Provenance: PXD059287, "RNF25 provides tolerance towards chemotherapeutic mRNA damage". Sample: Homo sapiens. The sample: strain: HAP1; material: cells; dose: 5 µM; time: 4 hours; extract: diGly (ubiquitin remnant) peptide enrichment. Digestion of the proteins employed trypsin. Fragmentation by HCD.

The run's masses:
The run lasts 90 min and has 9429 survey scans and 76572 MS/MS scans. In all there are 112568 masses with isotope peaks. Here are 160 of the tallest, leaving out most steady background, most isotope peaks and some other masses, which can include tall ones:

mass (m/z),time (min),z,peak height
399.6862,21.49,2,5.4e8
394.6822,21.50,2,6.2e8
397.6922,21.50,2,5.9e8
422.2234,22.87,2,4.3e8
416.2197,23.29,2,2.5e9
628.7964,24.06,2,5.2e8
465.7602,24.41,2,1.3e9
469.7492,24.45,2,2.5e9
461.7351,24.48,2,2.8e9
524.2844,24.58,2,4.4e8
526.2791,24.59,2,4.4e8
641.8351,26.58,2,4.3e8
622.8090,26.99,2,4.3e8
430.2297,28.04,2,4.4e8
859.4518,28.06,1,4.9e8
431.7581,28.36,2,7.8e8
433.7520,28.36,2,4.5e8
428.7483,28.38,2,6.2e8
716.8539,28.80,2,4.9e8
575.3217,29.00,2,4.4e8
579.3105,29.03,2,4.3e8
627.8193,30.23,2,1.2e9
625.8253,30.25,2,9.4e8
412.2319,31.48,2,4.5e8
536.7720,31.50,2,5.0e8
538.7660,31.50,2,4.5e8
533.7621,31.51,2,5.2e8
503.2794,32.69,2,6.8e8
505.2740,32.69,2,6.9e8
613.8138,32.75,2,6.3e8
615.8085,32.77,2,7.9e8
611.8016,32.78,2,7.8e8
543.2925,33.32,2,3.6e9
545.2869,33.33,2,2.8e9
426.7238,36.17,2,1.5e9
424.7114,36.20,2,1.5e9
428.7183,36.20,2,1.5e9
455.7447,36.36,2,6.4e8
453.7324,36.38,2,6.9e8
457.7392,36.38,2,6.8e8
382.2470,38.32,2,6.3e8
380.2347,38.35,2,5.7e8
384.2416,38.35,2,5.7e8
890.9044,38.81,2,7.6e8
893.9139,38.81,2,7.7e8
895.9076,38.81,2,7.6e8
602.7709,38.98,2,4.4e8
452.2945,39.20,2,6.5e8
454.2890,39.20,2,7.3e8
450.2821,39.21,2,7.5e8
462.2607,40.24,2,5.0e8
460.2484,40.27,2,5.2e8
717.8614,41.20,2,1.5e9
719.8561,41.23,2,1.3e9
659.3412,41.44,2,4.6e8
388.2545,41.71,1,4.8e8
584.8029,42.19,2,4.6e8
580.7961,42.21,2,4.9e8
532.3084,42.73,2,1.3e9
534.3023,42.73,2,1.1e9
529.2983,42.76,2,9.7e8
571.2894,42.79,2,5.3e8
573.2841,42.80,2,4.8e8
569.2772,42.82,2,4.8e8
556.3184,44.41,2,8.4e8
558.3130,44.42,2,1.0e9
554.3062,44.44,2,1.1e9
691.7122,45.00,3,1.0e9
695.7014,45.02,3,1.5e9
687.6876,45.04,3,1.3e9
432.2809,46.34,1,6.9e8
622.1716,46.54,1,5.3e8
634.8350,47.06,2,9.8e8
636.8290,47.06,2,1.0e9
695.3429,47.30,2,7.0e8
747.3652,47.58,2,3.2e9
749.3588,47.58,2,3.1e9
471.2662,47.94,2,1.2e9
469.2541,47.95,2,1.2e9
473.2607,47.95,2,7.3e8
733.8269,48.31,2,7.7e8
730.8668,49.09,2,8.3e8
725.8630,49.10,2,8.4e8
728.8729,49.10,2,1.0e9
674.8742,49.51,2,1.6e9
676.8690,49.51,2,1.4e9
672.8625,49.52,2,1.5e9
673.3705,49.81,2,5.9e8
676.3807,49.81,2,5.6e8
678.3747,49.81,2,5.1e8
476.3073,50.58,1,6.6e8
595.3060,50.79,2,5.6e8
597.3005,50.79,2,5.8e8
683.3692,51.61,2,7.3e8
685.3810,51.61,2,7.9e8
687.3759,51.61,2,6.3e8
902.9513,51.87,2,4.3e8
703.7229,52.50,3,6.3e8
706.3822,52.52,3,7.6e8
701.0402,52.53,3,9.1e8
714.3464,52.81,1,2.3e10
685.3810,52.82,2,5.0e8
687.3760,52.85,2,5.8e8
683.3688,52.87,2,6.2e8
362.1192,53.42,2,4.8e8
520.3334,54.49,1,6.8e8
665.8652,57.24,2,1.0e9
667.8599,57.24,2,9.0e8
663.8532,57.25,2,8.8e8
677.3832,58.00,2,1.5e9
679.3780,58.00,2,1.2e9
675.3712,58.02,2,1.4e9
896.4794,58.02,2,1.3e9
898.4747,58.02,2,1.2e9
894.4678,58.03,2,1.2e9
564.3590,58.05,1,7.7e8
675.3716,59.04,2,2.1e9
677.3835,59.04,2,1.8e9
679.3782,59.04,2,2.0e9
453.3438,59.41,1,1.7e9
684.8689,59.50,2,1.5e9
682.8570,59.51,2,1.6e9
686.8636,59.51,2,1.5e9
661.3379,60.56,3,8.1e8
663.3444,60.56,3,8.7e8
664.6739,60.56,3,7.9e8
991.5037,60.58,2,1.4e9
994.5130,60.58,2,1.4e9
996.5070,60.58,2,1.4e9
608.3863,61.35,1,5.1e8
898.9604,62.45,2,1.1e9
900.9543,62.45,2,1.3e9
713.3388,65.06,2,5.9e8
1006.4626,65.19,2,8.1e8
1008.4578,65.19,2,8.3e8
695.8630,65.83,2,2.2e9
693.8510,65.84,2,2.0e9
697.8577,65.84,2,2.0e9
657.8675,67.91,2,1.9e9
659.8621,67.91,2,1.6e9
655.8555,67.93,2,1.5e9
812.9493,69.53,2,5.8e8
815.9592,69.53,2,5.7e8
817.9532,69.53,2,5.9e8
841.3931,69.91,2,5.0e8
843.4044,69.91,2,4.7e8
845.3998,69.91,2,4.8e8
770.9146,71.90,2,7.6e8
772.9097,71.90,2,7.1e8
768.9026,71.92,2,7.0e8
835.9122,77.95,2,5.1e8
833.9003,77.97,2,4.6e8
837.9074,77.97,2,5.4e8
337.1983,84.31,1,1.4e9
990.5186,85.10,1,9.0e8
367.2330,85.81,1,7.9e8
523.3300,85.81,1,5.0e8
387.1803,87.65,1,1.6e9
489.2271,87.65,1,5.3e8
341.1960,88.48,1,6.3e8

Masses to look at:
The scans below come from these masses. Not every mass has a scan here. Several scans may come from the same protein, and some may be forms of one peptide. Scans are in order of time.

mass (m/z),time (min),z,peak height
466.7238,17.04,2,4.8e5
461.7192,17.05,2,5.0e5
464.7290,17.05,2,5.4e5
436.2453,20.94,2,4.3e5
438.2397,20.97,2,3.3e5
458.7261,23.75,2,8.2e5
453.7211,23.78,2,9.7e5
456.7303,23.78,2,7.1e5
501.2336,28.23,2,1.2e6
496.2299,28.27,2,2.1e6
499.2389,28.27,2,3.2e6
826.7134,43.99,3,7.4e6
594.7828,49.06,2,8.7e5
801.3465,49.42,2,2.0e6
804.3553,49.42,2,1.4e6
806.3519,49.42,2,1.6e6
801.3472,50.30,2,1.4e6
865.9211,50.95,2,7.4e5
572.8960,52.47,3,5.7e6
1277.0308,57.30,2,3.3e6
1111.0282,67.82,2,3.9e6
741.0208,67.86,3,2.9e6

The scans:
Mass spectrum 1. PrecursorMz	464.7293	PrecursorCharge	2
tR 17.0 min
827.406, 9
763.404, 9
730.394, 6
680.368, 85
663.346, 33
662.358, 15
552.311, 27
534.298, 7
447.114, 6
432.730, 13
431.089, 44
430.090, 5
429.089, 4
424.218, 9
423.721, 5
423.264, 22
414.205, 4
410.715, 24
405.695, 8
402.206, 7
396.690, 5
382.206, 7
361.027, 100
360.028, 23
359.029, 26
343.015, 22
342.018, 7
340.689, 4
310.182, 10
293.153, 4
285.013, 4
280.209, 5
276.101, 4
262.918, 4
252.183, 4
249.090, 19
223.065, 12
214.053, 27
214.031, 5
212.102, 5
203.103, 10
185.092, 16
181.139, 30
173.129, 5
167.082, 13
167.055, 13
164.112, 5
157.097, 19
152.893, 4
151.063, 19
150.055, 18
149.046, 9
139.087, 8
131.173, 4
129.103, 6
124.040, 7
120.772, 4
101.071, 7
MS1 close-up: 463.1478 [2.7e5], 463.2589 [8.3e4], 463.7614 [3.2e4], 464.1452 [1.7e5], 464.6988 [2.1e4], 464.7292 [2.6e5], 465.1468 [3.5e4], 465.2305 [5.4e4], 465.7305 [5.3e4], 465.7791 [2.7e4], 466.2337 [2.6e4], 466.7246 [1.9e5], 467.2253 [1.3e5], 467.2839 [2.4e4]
Top hit: TM[Oxidation]QEIER[Label:13C(6)], 0.99
From: Histone-lysine N-methyltransferase SETDB1 (SETDB1, Q15047)
Matched peaks: [(181.14, "y1+"), (310.18, "y2+"), (423.26, "y3+"), (552.31, "y4+"), (680.37, "y5+"), (340.69, "y5++"), (827.41, "y6+"), (414.21, "y6++"), (249.09, "b2+"), (164.11, "y1-NH3+"), (293.15, "y2-NH3+"), (534.30, "y4-H2O+"), (662.36, "y5-H2O+"), (663.35, "y5-NH3+"), (763.40, "y6-CH4SO+"), (382.21, "y6-CH4SO++"), (405.70, "y6-NH3++"), (185.09, "b2-CH4SO+"), (432.73, "precursor-CH4SO++"), (101.07, "immonium Q")]

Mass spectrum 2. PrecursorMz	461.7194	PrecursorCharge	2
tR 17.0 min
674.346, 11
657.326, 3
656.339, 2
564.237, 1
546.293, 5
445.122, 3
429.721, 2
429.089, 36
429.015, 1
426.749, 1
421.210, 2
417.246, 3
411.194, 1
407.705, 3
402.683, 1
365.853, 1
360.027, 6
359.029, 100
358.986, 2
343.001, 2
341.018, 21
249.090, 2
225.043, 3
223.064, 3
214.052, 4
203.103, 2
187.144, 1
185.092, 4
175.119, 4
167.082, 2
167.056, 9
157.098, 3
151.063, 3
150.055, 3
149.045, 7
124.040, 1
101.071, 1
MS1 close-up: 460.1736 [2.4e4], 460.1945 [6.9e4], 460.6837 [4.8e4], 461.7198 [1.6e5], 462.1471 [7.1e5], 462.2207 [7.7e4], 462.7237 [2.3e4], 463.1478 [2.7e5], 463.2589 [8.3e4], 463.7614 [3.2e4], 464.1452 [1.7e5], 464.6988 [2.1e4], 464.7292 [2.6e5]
Against scan 1, this peptide measures about 6.02 Da lighter. Recurring here: scan 1's b2+. Shifted by that mass, divided by the ion's charge: that scan's y1+ to 175.12, y3+ to 417.25, y4+ to 546.29, y5+ to 674.35, y6++ to 411.19.
Top hit: TM[Oxidation]QEIER, 0.90
From: Histone-lysine N-methyltransferase SETDB1 (SETDB1, Q15047)
Matched peaks: [(175.12, "y1+"), (417.25, "y3+"), (546.29, "y4+"), (674.35, "y5+"), (411.19, "y6++"), (249.09, "b2+"), (656.34, "y5-H2O+"), (657.33, "y5-NH3+"), (402.68, "y6-NH3++"), (185.09, "b2-CH4SO+"), (429.72, "precursor-CH4SO++"), (101.07, "immonium Q")]

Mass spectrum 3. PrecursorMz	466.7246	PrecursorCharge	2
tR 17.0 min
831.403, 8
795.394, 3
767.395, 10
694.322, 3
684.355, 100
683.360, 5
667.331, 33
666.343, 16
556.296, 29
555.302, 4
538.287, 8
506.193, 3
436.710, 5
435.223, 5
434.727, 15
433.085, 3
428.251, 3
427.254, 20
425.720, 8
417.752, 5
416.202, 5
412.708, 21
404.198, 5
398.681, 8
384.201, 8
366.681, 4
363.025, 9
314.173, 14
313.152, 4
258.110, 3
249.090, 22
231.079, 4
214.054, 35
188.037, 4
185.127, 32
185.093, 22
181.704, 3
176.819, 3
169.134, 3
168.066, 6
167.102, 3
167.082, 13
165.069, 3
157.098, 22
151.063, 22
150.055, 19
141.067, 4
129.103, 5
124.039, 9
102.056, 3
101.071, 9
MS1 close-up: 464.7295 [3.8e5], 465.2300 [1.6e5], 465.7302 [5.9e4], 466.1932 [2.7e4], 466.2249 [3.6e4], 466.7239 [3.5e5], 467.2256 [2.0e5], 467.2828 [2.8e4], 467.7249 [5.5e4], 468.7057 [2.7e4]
Relative to scan 2, this peptide measures about 10.01 Da heavier. The peaks in common include that scan's b2+. Moved by the same mass, divided by the ion's charge: scan 2's y1+ to 185.13, y3+ to 427.25, y4+ to 556.30, y5+ to 684.36, y6++ to 416.20.
Top hit: TM[Oxidation]QEIER[Label:13C(6)15N(4)], 0.99
From: Histone-lysine N-methyltransferase SETDB1 (SETDB1, Q15047)
Matched peaks: [(185.13, "y1+"), (314.17, "y2+"), (427.25, "y3+"), (556.30, "y4+"), (684.36, "y5+"), (831.40, "y6+"), (416.20, "y6++"), (249.09, "b2+"), (506.19, "b4+"), (538.29, "y4-H2O+"), (666.34, "y5-H2O+"), (667.33, "y5-NH3+"), (767.40, "y6-CH4SO+"), (384.20, "y6-CH4SO++"), (185.09, "b2-CH4SO+"), (231.08, "b2-H2O+"), (313.15, "b3-CH4SO+"), (434.73, "precursor-CH4SO++"), (258.11, "int(QE)"), (101.07, "immonium Q"), (102.06, "immonium E")]

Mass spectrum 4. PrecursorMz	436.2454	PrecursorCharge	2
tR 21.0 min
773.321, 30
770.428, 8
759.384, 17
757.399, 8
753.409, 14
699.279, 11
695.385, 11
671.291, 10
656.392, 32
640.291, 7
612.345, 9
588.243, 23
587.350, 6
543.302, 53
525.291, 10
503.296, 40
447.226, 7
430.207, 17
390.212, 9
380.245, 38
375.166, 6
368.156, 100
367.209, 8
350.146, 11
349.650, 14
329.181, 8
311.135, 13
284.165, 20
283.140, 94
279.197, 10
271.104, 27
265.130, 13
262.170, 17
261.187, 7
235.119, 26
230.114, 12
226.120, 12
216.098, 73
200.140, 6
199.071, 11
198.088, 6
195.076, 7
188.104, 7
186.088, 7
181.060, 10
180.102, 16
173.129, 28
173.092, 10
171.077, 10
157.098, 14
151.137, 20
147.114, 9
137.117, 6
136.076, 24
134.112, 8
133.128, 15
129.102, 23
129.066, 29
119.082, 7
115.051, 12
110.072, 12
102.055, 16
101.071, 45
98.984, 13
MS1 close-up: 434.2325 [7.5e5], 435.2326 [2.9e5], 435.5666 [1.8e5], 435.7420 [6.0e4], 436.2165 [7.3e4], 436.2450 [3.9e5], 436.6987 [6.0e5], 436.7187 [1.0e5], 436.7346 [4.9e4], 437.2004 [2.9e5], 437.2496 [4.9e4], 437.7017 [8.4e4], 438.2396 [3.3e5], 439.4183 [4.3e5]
Top hit: TNIYTQK[Label:2H(4)], 0.99
From: STING ER exit protein (STEEP1, Q9H5V9)
Matched peaks: [(151.14, "y1+"), (279.20, "y2+"), (380.25, "y3+"), (543.30, "y4+"), (656.39, "y5+"), (770.43, "y6+"), (216.10, "b2+"), (329.18, "b3+"), (133.13, "y1-H2O+"), (134.11, "y1-NH3+"), (261.19, "y2-H2O+"), (262.17, "y2-NH3+"), (525.29, "y4-H2O+"), (753.41, "y6-NH3+"), (198.09, "b2-H2O+"), (199.07, "b2-NH3+"), (188.10, "a2+"), (101.07, "immonium Q"), (136.08, "immonium Y")]

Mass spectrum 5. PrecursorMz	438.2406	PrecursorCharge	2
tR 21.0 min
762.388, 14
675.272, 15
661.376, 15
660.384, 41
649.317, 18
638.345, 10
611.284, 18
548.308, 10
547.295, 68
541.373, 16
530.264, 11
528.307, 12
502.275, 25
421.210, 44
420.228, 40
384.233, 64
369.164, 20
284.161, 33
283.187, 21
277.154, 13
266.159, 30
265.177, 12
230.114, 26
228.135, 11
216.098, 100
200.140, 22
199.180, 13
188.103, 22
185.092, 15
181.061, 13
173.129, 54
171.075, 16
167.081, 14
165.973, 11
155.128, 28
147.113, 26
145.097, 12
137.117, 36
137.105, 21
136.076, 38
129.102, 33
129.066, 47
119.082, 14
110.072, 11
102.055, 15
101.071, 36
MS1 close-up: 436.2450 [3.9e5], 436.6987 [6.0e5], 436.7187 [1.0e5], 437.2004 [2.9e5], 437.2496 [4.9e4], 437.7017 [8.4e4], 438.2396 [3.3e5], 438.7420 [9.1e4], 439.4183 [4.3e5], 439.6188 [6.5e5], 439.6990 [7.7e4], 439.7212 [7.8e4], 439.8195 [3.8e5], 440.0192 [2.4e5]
Relative to scan 4, this peptide measures about 3.99 Da heavier. The peaks in common include that scan's b2+. Shifted by that mass: scan 4's y1+ to 155.13, y2+ to 283.19, y3+ to 384.23, y4+ to 547.30, y5+ to 660.38.
Top hit: TNIYTQK[Label:13C(6)15N(2)], 0.99
From: STING ER exit protein (STEEP1, Q9H5V9)
Matched peaks: [(155.13, "y1+"), (283.19, "y2+"), (384.23, "y3+"), (547.30, "y4+"), (660.38, "y5+"), (216.10, "b2+"), (137.12, "y1-H2O+"), (265.18, "y2-H2O+"), (266.16, "y2-NH3+"), (530.26, "y4-NH3+"), (188.10, "a2+"), (101.07, "immonium Q"), (136.08, "immonium Y")]

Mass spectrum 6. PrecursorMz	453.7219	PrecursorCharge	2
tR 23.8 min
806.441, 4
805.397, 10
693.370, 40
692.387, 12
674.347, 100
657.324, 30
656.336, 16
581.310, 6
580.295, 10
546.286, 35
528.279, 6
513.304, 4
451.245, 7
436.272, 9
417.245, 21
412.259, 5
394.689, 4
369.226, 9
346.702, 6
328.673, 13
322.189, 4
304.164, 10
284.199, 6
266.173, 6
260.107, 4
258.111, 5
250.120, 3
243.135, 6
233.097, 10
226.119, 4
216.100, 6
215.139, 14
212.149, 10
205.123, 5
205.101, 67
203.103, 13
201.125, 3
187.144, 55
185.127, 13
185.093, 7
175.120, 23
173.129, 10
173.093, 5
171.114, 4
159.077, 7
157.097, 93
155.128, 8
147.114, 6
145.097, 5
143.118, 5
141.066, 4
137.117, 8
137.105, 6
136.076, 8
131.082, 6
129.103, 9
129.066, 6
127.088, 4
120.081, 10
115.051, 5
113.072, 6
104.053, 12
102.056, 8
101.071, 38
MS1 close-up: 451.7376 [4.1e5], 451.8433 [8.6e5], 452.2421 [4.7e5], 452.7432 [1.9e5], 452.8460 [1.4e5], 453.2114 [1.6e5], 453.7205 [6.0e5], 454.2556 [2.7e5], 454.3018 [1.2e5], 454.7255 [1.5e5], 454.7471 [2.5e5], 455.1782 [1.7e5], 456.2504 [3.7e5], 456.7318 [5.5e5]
Against scan 2, the neutral mass is about 16.00 Da lighter. The peaks in common include scan 2's y1+, y3+, y4+ and y5+. Moved by the same mass: scan 2's b2+ to 233.10.
Top hit: TMQEIER, 0.99
From: Histone-lysine N-methyltransferase SETDB1 (SETDB1, Q15047)
Matched peaks: [(175.12, "y1+"), (304.16, "y2+"), (417.25, "y3+"), (546.29, "y4+"), (674.35, "y5+"), (805.40, "y6+"), (233.10, "b2+"), (528.28, "y4-H2O+"), (656.34, "y5-H2O+"), (657.32, "y5-NH3+"), (328.67, "y5-H2O++"), (394.69, "y6-NH3++"), (205.10, "a2+"), (215.14, "int(EI-CO)"), (243.14, "int(EI)"), (258.11, "int(QE)"), (260.11, "int(MQ)"), (101.07, "immonium Q"), (102.06, "immonium E"), (104.05, "immonium M")]

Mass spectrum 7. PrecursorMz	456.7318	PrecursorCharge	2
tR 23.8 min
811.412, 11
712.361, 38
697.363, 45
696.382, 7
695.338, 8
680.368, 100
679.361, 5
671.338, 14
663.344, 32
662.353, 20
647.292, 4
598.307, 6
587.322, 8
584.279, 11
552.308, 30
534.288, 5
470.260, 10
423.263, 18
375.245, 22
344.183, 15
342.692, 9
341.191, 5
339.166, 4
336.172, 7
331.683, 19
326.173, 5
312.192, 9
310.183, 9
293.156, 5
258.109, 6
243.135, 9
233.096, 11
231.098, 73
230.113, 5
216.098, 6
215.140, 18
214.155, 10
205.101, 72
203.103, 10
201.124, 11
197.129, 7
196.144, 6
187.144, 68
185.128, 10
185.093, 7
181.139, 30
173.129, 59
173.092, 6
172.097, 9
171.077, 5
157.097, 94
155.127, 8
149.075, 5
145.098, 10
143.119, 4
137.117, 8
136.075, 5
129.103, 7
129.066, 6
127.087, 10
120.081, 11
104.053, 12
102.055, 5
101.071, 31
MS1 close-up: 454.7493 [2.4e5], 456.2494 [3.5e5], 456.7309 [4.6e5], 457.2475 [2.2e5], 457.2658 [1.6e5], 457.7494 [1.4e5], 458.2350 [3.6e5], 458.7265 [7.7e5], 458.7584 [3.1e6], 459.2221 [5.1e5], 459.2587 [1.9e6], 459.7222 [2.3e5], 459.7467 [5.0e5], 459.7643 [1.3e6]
Compared with scan 6, the neutral mass is about 6.02 Da heavier. Shared peaks include that scan's b2+. Shifted by that mass: scan 6's y1+ to 181.14, y2+ to 310.18, y3+ to 423.26, y4+ to 552.31, y5+ to 680.37.
Top hit: TMQEIER[Label:13C(6)], 0.99
From: Histone-lysine N-methyltransferase SETDB1 (SETDB1, Q15047)
Matched peaks: [(181.14, "y1+"), (310.18, "y2+"), (423.26, "y3+"), (552.31, "y4+"), (680.37, "y5+"), (811.41, "y6+"), (233.10, "b2+"), (293.16, "y2-NH3+"), (662.35, "y5-H2O+"), (663.34, "y5-NH3+"), (331.68, "y5-H2O++"), (205.10, "a2+"), (101.07, "immonium Q"), (102.06, "immonium E"), (104.05, "immonium M")]

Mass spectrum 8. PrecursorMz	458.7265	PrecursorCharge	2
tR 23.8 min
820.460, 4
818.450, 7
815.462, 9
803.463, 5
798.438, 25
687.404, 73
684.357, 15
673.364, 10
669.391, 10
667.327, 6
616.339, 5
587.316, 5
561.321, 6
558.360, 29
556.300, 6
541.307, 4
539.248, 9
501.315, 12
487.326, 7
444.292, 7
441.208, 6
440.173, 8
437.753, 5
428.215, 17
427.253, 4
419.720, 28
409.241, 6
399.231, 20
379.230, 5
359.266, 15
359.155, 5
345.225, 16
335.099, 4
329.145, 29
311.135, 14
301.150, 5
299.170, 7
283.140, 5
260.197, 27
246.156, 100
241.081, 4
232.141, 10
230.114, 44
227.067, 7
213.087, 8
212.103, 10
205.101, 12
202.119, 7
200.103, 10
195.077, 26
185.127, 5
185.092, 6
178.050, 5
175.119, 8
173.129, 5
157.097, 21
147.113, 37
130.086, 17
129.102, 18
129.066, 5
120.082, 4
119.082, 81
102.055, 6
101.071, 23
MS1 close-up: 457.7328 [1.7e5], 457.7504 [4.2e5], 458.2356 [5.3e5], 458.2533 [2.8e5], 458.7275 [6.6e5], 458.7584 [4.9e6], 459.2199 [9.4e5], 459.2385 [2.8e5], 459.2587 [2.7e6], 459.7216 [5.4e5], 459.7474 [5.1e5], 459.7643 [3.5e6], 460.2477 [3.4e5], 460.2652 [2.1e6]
Compared with scan 6, this peptide measures about 10.01 Da heavier. Shifted by that mass: scan 6's y1+ to 185.13, y3+ to 427.25, y4+ to 556.30, y5+ to 684.36.
Top hit: TMQEIER[Label:13C(6)15N(4)], 0.75
From: Histone-lysine N-methyltransferase SETDB1 (SETDB1, Q15047), if the peptide is right
Matched peaks: [(185.13, "y1+"), (427.25, "y3+"), (556.30, "y4+"), (684.36, "y5+"), (409.24, "y3-H2O+"), (667.33, "y5-NH3+"), (205.10, "a2+"), (101.07, "immonium Q"), (102.06, "immonium E")]

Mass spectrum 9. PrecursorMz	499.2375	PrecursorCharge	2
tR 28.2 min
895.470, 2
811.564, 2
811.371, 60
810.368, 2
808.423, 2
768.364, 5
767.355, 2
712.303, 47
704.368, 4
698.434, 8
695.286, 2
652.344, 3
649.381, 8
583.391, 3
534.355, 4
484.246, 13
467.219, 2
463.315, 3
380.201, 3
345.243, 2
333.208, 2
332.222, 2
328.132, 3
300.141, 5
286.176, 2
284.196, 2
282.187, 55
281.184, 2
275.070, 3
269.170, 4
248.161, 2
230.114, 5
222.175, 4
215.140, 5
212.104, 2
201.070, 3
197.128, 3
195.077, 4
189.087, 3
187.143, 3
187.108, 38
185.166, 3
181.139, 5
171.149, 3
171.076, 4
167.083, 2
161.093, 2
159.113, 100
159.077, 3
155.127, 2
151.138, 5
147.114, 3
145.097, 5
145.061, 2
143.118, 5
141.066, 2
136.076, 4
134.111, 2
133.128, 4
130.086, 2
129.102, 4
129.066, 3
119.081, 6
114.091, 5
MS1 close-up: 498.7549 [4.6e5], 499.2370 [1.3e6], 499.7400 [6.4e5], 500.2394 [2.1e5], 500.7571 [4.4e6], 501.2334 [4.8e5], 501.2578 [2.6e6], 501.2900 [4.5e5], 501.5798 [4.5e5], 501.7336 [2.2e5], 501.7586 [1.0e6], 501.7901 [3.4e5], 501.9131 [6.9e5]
Top hit: SVVC[+125.0477]SDTR[+6.0201], 0.50
From: STING ER exit protein (STEEP1, Q9H5V9), if the peptide is right
Matched peaks: [(181.14, "y1+"), (282.19, "y2+"), (484.25, "y4+"), (712.30, "y5+"), (811.37, "y6+"), (187.11, "b2+"), (286.18, "b3+"), (467.22, "y4-NH3+"), (159.11, "a2+"), (328.13, "int(VC[+125.0477])")]

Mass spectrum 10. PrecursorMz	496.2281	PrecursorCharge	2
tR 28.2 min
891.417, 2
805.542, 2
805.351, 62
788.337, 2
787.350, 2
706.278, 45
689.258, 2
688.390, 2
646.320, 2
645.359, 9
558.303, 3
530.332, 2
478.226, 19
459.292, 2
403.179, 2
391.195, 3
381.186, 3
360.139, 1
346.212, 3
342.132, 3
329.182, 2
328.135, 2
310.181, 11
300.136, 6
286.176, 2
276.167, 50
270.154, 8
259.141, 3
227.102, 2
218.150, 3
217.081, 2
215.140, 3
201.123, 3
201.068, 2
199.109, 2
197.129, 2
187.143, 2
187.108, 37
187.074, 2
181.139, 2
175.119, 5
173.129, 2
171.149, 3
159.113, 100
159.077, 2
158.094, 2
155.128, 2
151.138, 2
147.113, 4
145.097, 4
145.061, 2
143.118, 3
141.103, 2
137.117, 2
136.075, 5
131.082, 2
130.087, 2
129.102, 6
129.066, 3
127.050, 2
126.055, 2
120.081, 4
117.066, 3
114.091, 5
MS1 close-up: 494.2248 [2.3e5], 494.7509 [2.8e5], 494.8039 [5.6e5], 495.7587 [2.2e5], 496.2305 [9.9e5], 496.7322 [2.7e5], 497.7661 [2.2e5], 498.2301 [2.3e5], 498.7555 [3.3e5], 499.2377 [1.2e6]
Top hit: SVVC[+125.0477]SDTR, 0.90
From: STING ER exit protein (STEEP1, Q9H5V9)
Matched peaks: [(175.12, "y1+"), (276.17, "y2+"), (391.20, "y3+"), (478.23, "y4+"), (706.28, "y5+"), (805.35, "y6+"), (403.18, "y6++"), (187.11, "b2+"), (286.18, "b3+"), (158.09, "y1-NH3+"), (259.14, "y2-NH3+"), (689.26, "y5-NH3+"), (159.11, "a2+"), (217.08, "int(DT)"), (300.14, "int(VC[+125.0477]-CO)"), (328.14, "int(VC[+125.0477])")]

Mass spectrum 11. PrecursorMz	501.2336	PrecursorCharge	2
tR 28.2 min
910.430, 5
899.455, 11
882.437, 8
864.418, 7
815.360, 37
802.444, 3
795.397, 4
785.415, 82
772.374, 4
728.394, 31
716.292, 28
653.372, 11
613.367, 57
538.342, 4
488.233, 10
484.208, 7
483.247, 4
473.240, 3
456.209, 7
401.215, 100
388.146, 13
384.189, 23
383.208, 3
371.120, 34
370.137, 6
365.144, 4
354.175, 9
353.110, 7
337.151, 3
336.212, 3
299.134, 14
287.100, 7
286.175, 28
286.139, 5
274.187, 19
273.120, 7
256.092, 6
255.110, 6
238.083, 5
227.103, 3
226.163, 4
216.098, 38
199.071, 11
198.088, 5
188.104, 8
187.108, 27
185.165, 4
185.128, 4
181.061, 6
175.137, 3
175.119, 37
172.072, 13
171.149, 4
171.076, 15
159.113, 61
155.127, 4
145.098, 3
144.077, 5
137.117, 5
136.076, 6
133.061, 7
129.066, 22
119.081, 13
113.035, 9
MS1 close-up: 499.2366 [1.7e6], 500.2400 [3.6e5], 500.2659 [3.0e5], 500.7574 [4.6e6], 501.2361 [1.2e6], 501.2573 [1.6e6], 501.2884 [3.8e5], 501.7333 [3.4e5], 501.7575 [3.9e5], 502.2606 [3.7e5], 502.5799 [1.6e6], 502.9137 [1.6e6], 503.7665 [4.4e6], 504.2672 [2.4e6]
Against scan 10, this peptide measures about 10.01 Da heavier. Recurring here: that scan's b2+ and b3+. Moved by the same mass: that scan's y1+ to 185.13, y4+ to 488.23, y6+ to 815.36.
Top hit: SVVC[+125.0477]SDTR[+10.0083], 0.55
From: STING ER exit protein (STEEP1, Q9H5V9), if the peptide is right
Matched peaks: [(185.13, "y1+"), (488.23, "y4+"), (815.36, "y6+"), (187.11, "b2+"), (286.18, "b3+"), (716.29, "b6+"), (159.11, "a2+")]

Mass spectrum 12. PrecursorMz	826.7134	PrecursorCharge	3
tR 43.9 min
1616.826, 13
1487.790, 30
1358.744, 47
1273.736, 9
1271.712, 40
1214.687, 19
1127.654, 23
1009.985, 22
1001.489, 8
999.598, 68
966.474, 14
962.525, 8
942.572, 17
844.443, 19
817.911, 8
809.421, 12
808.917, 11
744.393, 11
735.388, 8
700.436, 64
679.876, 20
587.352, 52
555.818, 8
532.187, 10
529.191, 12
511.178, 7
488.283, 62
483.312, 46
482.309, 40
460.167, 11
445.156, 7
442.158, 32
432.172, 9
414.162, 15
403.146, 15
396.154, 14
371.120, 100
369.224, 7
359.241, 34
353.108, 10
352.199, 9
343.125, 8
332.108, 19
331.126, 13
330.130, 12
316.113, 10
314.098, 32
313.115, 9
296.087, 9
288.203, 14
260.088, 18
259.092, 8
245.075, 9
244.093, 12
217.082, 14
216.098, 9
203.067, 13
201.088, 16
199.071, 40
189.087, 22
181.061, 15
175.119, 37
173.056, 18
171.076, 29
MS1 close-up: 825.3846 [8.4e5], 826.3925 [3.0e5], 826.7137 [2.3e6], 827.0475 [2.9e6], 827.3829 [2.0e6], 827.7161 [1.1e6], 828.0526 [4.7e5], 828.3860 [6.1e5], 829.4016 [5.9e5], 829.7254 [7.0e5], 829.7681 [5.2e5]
Top hit: ESDGASDEAEESGSQGK[GG]LVEALR, 0.99
From: Protein phosphatase 1B (PPM1B, O75688)
Matched peaks: [(175.12, "y1+"), (288.20, "y2+"), (359.24, "y3+"), (488.28, "y4+"), (587.35, "y5+"), (700.44, "y6+"), (942.57, "y7+"), (999.60, "y8+"), (1127.65, "y9+"), (1214.69, "y10+"), (1271.71, "y11+"), (1358.74, "y12+"), (679.88, "y12++"), (1487.79, "y13+"), (744.39, "y13++"), (1616.83, "y14+"), (808.92, "y14++"), (844.44, "y15++"), (966.47, "y17++"), (1009.99, "y18++"), (217.08, "b2+"), (332.11, "b3+"), (460.17, "b5+"), (555.82, "y9-NH3++"), (735.39, "y13-H2O++"), (199.07, "b2-H2O+"), (314.10, "b3-H2O+"), (371.12, "b4-H2O+"), (442.16, "b5-H2O+"), (529.19, "b6-H2O+"), (189.09, "a2+"), (432.17, "a5+"), (173.06, "int(DG)"), (201.09, "int(EA)"), (203.07, "int(SD)"), (216.10, "int(SQ)"), (244.09, "int(DGA)"), (245.08, "int(DE)"), (259.09, "int(EE)"), (260.09, "int(SDG)"), (316.11, "int(DEA)"), (330.13, "int(EAE)"), (331.13, "int(SDGA)"), (403.15, "int(ASDE)"), (445.16, "int(DEAE)"), (809.42, "y14++ isotope")]

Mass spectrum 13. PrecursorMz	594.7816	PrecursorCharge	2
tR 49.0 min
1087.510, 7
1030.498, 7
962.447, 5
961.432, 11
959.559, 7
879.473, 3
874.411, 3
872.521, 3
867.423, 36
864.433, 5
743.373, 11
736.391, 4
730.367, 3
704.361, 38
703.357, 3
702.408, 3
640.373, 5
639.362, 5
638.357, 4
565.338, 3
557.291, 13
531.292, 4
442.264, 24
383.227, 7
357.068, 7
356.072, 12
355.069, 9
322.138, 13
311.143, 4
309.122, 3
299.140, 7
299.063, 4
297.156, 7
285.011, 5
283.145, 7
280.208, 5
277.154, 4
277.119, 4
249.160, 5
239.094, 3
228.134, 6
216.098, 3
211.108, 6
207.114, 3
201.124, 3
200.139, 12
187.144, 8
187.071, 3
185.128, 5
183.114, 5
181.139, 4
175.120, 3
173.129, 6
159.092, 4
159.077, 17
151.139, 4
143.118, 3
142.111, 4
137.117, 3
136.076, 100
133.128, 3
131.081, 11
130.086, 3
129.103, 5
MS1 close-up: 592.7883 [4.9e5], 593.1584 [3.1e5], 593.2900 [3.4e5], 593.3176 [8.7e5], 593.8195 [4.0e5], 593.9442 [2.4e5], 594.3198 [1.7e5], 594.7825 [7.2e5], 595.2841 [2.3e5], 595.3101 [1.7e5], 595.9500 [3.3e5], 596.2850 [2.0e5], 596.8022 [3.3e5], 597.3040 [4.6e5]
Top hit: TGYYFDGISR[Label:13C(6)15N(4)], 0.99
From: Fibulin-1 (FBLN1, P23142)
Matched peaks: [(185.13, "y1+"), (442.26, "y4+"), (557.29, "y5+"), (704.36, "y6+"), (867.42, "y7+"), (1030.50, "y8+"), (1087.51, "y9+"), (159.08, "b2+"), (322.14, "b3+"), (131.08, "a2+"), (173.13, "int(IS-CO)"), (183.11, "int(IS-H2O)"), (201.12, "int(IS)"), (136.08, "immonium Y")]

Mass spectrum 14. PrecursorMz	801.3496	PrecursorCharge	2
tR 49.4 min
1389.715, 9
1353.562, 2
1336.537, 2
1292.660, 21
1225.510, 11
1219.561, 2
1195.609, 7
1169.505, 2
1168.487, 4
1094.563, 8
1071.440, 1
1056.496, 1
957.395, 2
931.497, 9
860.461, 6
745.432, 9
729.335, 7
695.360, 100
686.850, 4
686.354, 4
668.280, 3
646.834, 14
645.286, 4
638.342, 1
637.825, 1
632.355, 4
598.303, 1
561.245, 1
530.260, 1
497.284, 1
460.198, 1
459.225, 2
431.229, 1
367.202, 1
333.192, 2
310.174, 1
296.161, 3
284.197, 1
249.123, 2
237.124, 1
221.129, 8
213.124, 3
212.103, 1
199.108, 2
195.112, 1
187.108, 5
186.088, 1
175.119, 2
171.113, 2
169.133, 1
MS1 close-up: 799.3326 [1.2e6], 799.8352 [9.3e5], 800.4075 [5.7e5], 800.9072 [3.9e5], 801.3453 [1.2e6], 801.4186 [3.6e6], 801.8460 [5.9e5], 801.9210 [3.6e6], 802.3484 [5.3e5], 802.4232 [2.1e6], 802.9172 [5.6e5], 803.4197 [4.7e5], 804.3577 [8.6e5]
Top hit: TFQGPNC[+125.0477]PATC[+125.0477]GR, 0.90
From: Angio-associated migratory cell protein (AAMP, Q13685)
Matched peaks: [(175.12, "y1+"), (460.20, "y3+"), (561.25, "y4+"), (729.34, "y6+"), (957.40, "y7+"), (1071.44, "y8+"), (1168.49, "y9+"), (1225.51, "y10+"), (1353.56, "y11+"), (249.12, "b2+"), (1336.54, "y11-NH3+"), (668.28, "y11-H2O++"), (221.13, "a2+")]

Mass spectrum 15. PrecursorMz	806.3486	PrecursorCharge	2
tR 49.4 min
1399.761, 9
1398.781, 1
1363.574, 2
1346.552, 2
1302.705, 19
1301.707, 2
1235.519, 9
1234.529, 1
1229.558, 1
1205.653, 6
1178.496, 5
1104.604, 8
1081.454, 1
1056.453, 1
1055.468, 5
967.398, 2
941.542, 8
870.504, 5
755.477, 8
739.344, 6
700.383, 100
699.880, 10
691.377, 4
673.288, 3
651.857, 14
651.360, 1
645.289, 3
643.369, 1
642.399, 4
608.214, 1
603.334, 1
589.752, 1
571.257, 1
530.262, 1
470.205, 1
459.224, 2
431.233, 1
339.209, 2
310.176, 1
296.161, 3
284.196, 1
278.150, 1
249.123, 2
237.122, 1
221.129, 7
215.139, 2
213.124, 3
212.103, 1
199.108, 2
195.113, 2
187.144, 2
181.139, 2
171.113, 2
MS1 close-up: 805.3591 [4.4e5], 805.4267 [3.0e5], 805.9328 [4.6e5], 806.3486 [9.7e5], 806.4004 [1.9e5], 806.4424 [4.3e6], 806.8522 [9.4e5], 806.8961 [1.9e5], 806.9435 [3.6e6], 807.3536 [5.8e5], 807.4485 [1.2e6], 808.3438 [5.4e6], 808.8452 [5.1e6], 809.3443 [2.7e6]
Relative to scan 14, the neutral mass is about 10.00 Da heavier. Shared peaks include scan 14's b2+. Shifted by that mass: scan 14's y3+ to 470.21, y6+ to 739.34, y7+ to 967.40, y8+ to 1081.45, y9+ to 1178.50.
Top hit: TFQGPNC[+125.0477]PATC[+125.0477]GR[+10.0083], 0.90
From: Angio-associated migratory cell protein (AAMP, Q13685)
Matched peaks: [(470.21, "y3+"), (571.26, "y4+"), (739.34, "y6+"), (967.40, "y7+"), (1081.45, "y8+"), (1178.50, "y9+"), (589.75, "y9++"), (1235.52, "y10+"), (1363.57, "y11+"), (249.12, "b2+"), (1346.55, "y11-NH3+"), (673.29, "y11-H2O++"), (221.13, "a2+")]

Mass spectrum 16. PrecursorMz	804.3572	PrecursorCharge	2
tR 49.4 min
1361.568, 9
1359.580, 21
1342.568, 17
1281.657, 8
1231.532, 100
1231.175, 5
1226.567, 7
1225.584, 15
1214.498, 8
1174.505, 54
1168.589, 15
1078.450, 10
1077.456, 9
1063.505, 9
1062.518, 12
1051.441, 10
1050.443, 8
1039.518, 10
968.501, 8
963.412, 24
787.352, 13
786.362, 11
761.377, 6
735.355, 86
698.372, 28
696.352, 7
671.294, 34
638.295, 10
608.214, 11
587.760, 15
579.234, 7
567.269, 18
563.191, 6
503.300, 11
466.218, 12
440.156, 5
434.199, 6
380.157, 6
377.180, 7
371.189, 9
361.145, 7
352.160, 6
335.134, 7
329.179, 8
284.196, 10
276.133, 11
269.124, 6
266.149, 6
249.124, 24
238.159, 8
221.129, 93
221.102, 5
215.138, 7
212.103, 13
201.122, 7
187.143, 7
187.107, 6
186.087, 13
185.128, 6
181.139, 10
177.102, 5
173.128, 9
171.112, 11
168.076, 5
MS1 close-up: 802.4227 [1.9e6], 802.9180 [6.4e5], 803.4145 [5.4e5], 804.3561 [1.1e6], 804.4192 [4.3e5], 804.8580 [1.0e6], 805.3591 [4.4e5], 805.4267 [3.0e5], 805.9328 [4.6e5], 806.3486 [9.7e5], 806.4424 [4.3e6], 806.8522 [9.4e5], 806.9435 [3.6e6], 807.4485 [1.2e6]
Compared with scan 14, this peptide measures about 6.02 Da heavier. Shared peaks include scan 14's b2+. Shifted by that mass: scan 14's y1+ to 181.14, y3+ to 466.22, y4+ to 567.27, y6+ to 735.36, y7+ to 963.41.
Top hit: TFQGPNC[+125.0477]PATC[+125.0477]GR[+6.0201], 0.90
From: Angio-associated migratory cell protein (AAMP, Q13685)
Matched peaks: [(181.14, "y1+"), (238.16, "y2+"), (466.22, "y3+"), (567.27, "y4+"), (638.30, "y5+"), (735.36, "y6+"), (963.41, "y7+"), (1077.46, "y8+"), (1174.51, "y9+"), (587.76, "y9++"), (1231.53, "y10+"), (1359.58, "y11+"), (249.12, "b2+"), (377.18, "b3+"), (434.20, "b4+"), (1214.50, "y10-NH3+"), (1342.57, "y11-NH3+"), (671.29, "y11-H2O++"), (221.13, "a2+"), (186.09, "int(QG)"), (212.10, "int(PN)"), (269.12, "int(GPN)"), (276.13, "int(FQ)"), (1078.45, "y8+ isotope")]

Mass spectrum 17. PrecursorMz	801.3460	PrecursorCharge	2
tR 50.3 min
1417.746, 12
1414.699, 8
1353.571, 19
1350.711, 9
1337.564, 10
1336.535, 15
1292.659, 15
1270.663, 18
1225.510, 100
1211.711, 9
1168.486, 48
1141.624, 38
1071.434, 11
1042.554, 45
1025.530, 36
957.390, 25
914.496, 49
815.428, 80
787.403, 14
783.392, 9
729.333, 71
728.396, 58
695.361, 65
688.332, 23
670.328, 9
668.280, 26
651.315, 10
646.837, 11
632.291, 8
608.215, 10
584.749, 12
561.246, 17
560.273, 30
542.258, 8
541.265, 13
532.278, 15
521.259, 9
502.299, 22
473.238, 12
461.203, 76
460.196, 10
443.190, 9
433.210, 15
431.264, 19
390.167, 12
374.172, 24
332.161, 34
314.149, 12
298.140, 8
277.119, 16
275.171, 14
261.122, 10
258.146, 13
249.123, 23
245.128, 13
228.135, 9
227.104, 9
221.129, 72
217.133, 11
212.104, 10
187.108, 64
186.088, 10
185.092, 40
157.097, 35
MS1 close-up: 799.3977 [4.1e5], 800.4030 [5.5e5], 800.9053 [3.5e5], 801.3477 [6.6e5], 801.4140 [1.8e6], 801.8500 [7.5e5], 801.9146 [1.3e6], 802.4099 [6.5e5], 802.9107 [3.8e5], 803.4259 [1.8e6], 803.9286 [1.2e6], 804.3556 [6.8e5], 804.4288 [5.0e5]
Same precursor as scan 14. The peaks in common include scan 14's y3+, y4+, y6+, y7+, y8+, y9+, y10+ and y11+.
Top hit: TFQGPNC[+125.0477]PATC[+125.0477]GR, 0.90
From: Angio-associated migratory cell protein (AAMP, Q13685)
Matched peaks: [(460.20, "y3+"), (561.25, "y4+"), (729.33, "y6+"), (957.39, "y7+"), (1071.43, "y8+"), (1168.49, "y9+"), (584.75, "y9++"), (1225.51, "y10+"), (1353.57, "y11+"), (249.12, "b2+"), (1336.54, "y11-NH3+"), (668.28, "y11-H2O++"), (221.13, "a2+")]
Likely co-fragmented peptide: SPFEVQVSPEAGVQK (2+, m/z 801.42): b2+ 185.09, y2+ 275.17, b3+ 332.16, y4+ 431.26, b4+ 461.20, y5+ 502.30, b5+ 560.27, b6+ 688.33, y7+ 728.40, b7+ 787.40, y8+ 815.43, y9+ 914.50, y10+ 1042.55, y11+ 1141.62, y12+ 1270.66

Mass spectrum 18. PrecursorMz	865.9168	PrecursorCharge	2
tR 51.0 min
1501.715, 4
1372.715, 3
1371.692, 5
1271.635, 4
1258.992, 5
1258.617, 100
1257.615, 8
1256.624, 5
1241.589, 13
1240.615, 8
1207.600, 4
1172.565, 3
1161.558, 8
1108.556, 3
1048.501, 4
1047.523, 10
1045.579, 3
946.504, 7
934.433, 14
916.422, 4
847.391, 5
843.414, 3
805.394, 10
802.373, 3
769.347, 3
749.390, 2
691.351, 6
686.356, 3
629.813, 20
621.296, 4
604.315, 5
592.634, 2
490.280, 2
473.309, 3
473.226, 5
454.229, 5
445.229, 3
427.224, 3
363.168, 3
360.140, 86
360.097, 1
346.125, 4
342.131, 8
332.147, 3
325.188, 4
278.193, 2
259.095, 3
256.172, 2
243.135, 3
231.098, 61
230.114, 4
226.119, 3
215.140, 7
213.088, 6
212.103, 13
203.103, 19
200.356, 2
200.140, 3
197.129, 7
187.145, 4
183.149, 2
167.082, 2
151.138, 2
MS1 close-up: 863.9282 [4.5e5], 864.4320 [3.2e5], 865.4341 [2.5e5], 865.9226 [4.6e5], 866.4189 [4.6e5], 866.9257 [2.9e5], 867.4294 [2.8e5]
Top hit: TEEIPNLENSNFSTK[Label:13C(6)15N(2)], 0.99
From: Erythroid differentiation-related factor 1 (EDRF1, Q3B7T1)
Matched peaks: [(256.17, "y2+"), (490.28, "y4+"), (604.32, "y5+"), (691.35, "y6+"), (805.39, "y7+"), (934.43, "y8+"), (1047.52, "y9+"), (1161.56, "y10+"), (1258.62, "y11+"), (629.81, "y11++"), (1371.69, "y12+"), (686.36, "y12++"), (231.10, "b2+"), (360.14, "b3+"), (473.23, "b4+"), (916.42, "y8-H2O+"), (1240.62, "y11-H2O+"), (621.30, "y11-NH3++"), (213.09, "b2-H2O+"), (342.13, "b3-H2O+"), (203.10, "a2+"), (332.15, "a3+"), (445.23, "a4+"), (212.10, "int(PN)"), (215.14, "int(EI-CO)"), (243.14, "int(EI)"), (259.10, "int(EE)"), (325.19, "int(IPN)"), (454.23, "int(EIPN)")]

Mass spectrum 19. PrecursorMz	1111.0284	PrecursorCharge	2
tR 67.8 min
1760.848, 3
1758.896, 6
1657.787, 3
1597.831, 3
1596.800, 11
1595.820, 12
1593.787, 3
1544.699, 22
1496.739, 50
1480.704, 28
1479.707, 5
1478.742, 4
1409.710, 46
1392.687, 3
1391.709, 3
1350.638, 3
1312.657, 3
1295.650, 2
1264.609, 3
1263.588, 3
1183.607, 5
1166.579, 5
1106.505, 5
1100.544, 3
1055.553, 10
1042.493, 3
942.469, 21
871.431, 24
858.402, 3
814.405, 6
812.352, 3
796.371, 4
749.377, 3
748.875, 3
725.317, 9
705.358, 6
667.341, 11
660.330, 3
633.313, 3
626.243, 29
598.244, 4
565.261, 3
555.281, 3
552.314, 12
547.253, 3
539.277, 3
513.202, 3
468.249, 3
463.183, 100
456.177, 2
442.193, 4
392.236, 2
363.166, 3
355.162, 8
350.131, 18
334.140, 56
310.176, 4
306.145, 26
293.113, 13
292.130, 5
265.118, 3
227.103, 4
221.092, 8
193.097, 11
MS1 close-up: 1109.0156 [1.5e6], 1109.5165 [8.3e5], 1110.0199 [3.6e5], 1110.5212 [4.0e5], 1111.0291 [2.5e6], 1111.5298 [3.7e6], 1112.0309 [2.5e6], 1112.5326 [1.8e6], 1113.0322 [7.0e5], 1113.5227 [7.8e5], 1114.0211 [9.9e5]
Top hit: [Acetyl]-AGYEYVSPEQLAGFDK[GG]YK, 0.99
From: Ethanolaminephosphotransferase 1 (SELENOI, Q9C0D9)
Matched peaks: [(310.18, "y2+"), (552.31, "y3+"), (667.34, "y4+"), (814.41, "y5+"), (871.43, "y6+"), (942.47, "y7+"), (1055.55, "y8+"), (1183.61, "y9+"), (1312.66, "y10+"), (1409.71, "y11+"), (705.36, "y11++"), (1496.74, "y12+"), (748.88, "y12++"), (1595.82, "y13+"), (334.14, "b3+"), (463.18, "b4+"), (626.24, "b5+"), (725.32, "b6+"), (812.35, "b7+"), (1166.58, "y9-NH3+"), (1391.71, "y11-H2O+"), (1392.69, "y11-NH3+"), (1478.74, "y12-H2O+"), (1479.71, "y12-NH3+"), (306.15, "a3+"), (193.10, "int(GY-CO)"), (221.09, "int(GY)"), (227.10, "int(PE)"), (265.12, "int(YE-CO)"), (293.11, "int(YE)"), (355.16, "int(PEQ)"), (442.19, "int(SPEQ)"), (456.18, "int(YEY)"), (468.25, "int(PEQL)"), (513.20, "int(GYEY)"), (749.38, "y12++ isotope")]

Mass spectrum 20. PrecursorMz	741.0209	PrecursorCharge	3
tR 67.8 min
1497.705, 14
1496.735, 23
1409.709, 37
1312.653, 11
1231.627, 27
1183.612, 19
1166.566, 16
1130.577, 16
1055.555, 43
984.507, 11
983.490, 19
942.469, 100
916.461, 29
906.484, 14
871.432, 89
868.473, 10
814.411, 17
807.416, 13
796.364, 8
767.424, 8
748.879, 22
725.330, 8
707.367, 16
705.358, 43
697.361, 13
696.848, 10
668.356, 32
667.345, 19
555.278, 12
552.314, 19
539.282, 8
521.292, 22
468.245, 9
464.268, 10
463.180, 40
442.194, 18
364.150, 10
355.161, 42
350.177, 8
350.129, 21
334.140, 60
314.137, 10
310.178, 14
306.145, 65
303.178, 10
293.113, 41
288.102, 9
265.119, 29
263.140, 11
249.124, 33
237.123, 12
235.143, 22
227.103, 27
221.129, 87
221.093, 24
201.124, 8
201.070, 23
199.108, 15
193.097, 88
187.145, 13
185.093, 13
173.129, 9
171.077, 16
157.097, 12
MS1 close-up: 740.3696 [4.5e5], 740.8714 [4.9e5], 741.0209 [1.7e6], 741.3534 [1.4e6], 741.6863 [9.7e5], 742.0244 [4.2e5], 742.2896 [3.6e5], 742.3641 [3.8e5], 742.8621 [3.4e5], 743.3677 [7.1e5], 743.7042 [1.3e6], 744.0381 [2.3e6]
The same neutral mass as scan 19, at another charge and at about the same time. Recurring here: that scan's y7+, y8+, y9+, y10+, y11+, y11++, y12+ and y12++.
Top hit: [Acetyl]-AGYEYVSPEQLAGFDK[GG]YK, 0.99
From: Ethanolaminephosphotransferase 1 (SELENOI, Q9C0D9)
Matched peaks: [(310.18, "y2+"), (552.31, "y3+"), (667.35, "y4+"), (814.41, "y5+"), (871.43, "y6+"), (942.47, "y7+"), (1055.56, "y8+"), (1183.61, "y9+"), (1312.65, "y10+"), (1409.71, "y11+"), (705.36, "y11++"), (1496.74, "y12+"), (748.88, "y12++"), (171.08, "b2+"), (334.14, "b3+"), (463.18, "b4+"), (696.85, "y11-NH3++"), (306.15, "a3+"), (157.10, "int(SP-CO)"), (185.09, "int(SP)"), (193.10, "int(GY-CO)"), (199.11, "int(PE-CO)"), (221.09, "int(GY)"), (227.10, "int(PE)"), (235.14, "int(YV-CO)"), (263.14, "int(YV)"), (265.12, "int(YE-CO)"), (293.11, "int(YE)"), (314.14, "int(SPE)"), (355.16, "int(PEQ)"), (442.19, "int(SPEQ)"), (468.25, "int(PEQL)"), (539.28, "int(PEQLA)")]

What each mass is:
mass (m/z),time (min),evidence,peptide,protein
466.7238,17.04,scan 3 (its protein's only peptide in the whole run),TM[Oxidation]QEIER[Label:13C(6)15N(4)],SETDB1 (rests on one peptide)
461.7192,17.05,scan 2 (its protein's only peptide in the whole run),TM[Oxidation]QEIER,SETDB1 (rests on one peptide)
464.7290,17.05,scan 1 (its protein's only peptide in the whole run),TM[Oxidation]QEIER[Label:13C(6)],SETDB1 (rests on one peptide)
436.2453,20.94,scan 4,TNIYTQK[Label:2H(4)],STEEP1
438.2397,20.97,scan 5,TNIYTQK[Label:13C(6)15N(2)],STEEP1
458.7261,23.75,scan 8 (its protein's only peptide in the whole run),TMQEIER[Label:13C(6)15N(4)] (uncertain),"SETDB1, if the peptide is right (rests on one peptide)"
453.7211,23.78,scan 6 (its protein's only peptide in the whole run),TMQEIER,SETDB1 (rests on one peptide)
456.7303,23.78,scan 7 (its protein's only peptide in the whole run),TMQEIER[Label:13C(6)],SETDB1 (rests on one peptide)
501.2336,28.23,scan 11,SVVC[+125.0477]SDTR[+10.0083] (uncertain),"STEEP1, if the peptide is right"
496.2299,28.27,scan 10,SVVC[+125.0477]SDTR,STEEP1
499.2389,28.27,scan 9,SVVC[+125.0477]SDTR[+6.0201] (uncertain),"STEEP1, if the peptide is right"
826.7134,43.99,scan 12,ESDGASDEAEESGSQGK[GG]LVEALR,PPM1B
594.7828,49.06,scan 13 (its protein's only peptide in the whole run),TGYYFDGISR[Label:13C(6)15N(4)],FBLN1 (rests on one peptide)
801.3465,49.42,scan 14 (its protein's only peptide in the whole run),TFQGPNC[+125.0477]PATC[+125.0477]GR,AAMP (rests on one peptide)
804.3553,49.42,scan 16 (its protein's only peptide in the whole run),TFQGPNC[+125.0477]PATC[+125.0477]GR[+6.0201],AAMP (rests on one peptide)
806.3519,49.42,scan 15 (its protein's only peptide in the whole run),TFQGPNC[+125.0477]PATC[+125.0477]GR[+10.0083],AAMP (rests on one peptide)
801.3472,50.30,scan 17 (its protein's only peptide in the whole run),TFQGPNC[+125.0477]PATC[+125.0477]GR,AAMP (rests on one peptide)
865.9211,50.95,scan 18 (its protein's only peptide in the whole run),TEEIPNLENSNFSTK[Label:13C(6)15N(2)],EDRF1 (rests on one peptide)
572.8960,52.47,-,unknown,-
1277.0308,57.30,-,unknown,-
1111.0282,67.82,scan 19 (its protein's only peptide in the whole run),[Acetyl]-AGYEYVSPEQLAGFDK[GG]YK,SELENOI (rests on one peptide)
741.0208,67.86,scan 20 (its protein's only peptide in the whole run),[Acetyl]-AGYEYVSPEQLAGFDK[GG]YK,SELENOI (rests on one peptide)

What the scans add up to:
- Scans 4, 5 and 10: 2 peptides of STING ER exit protein (STEEP1, Q9H5V9). These scans cover residues 8-15 and 129-135 of its 222 residues. Scans 9 and 11 may belong here too.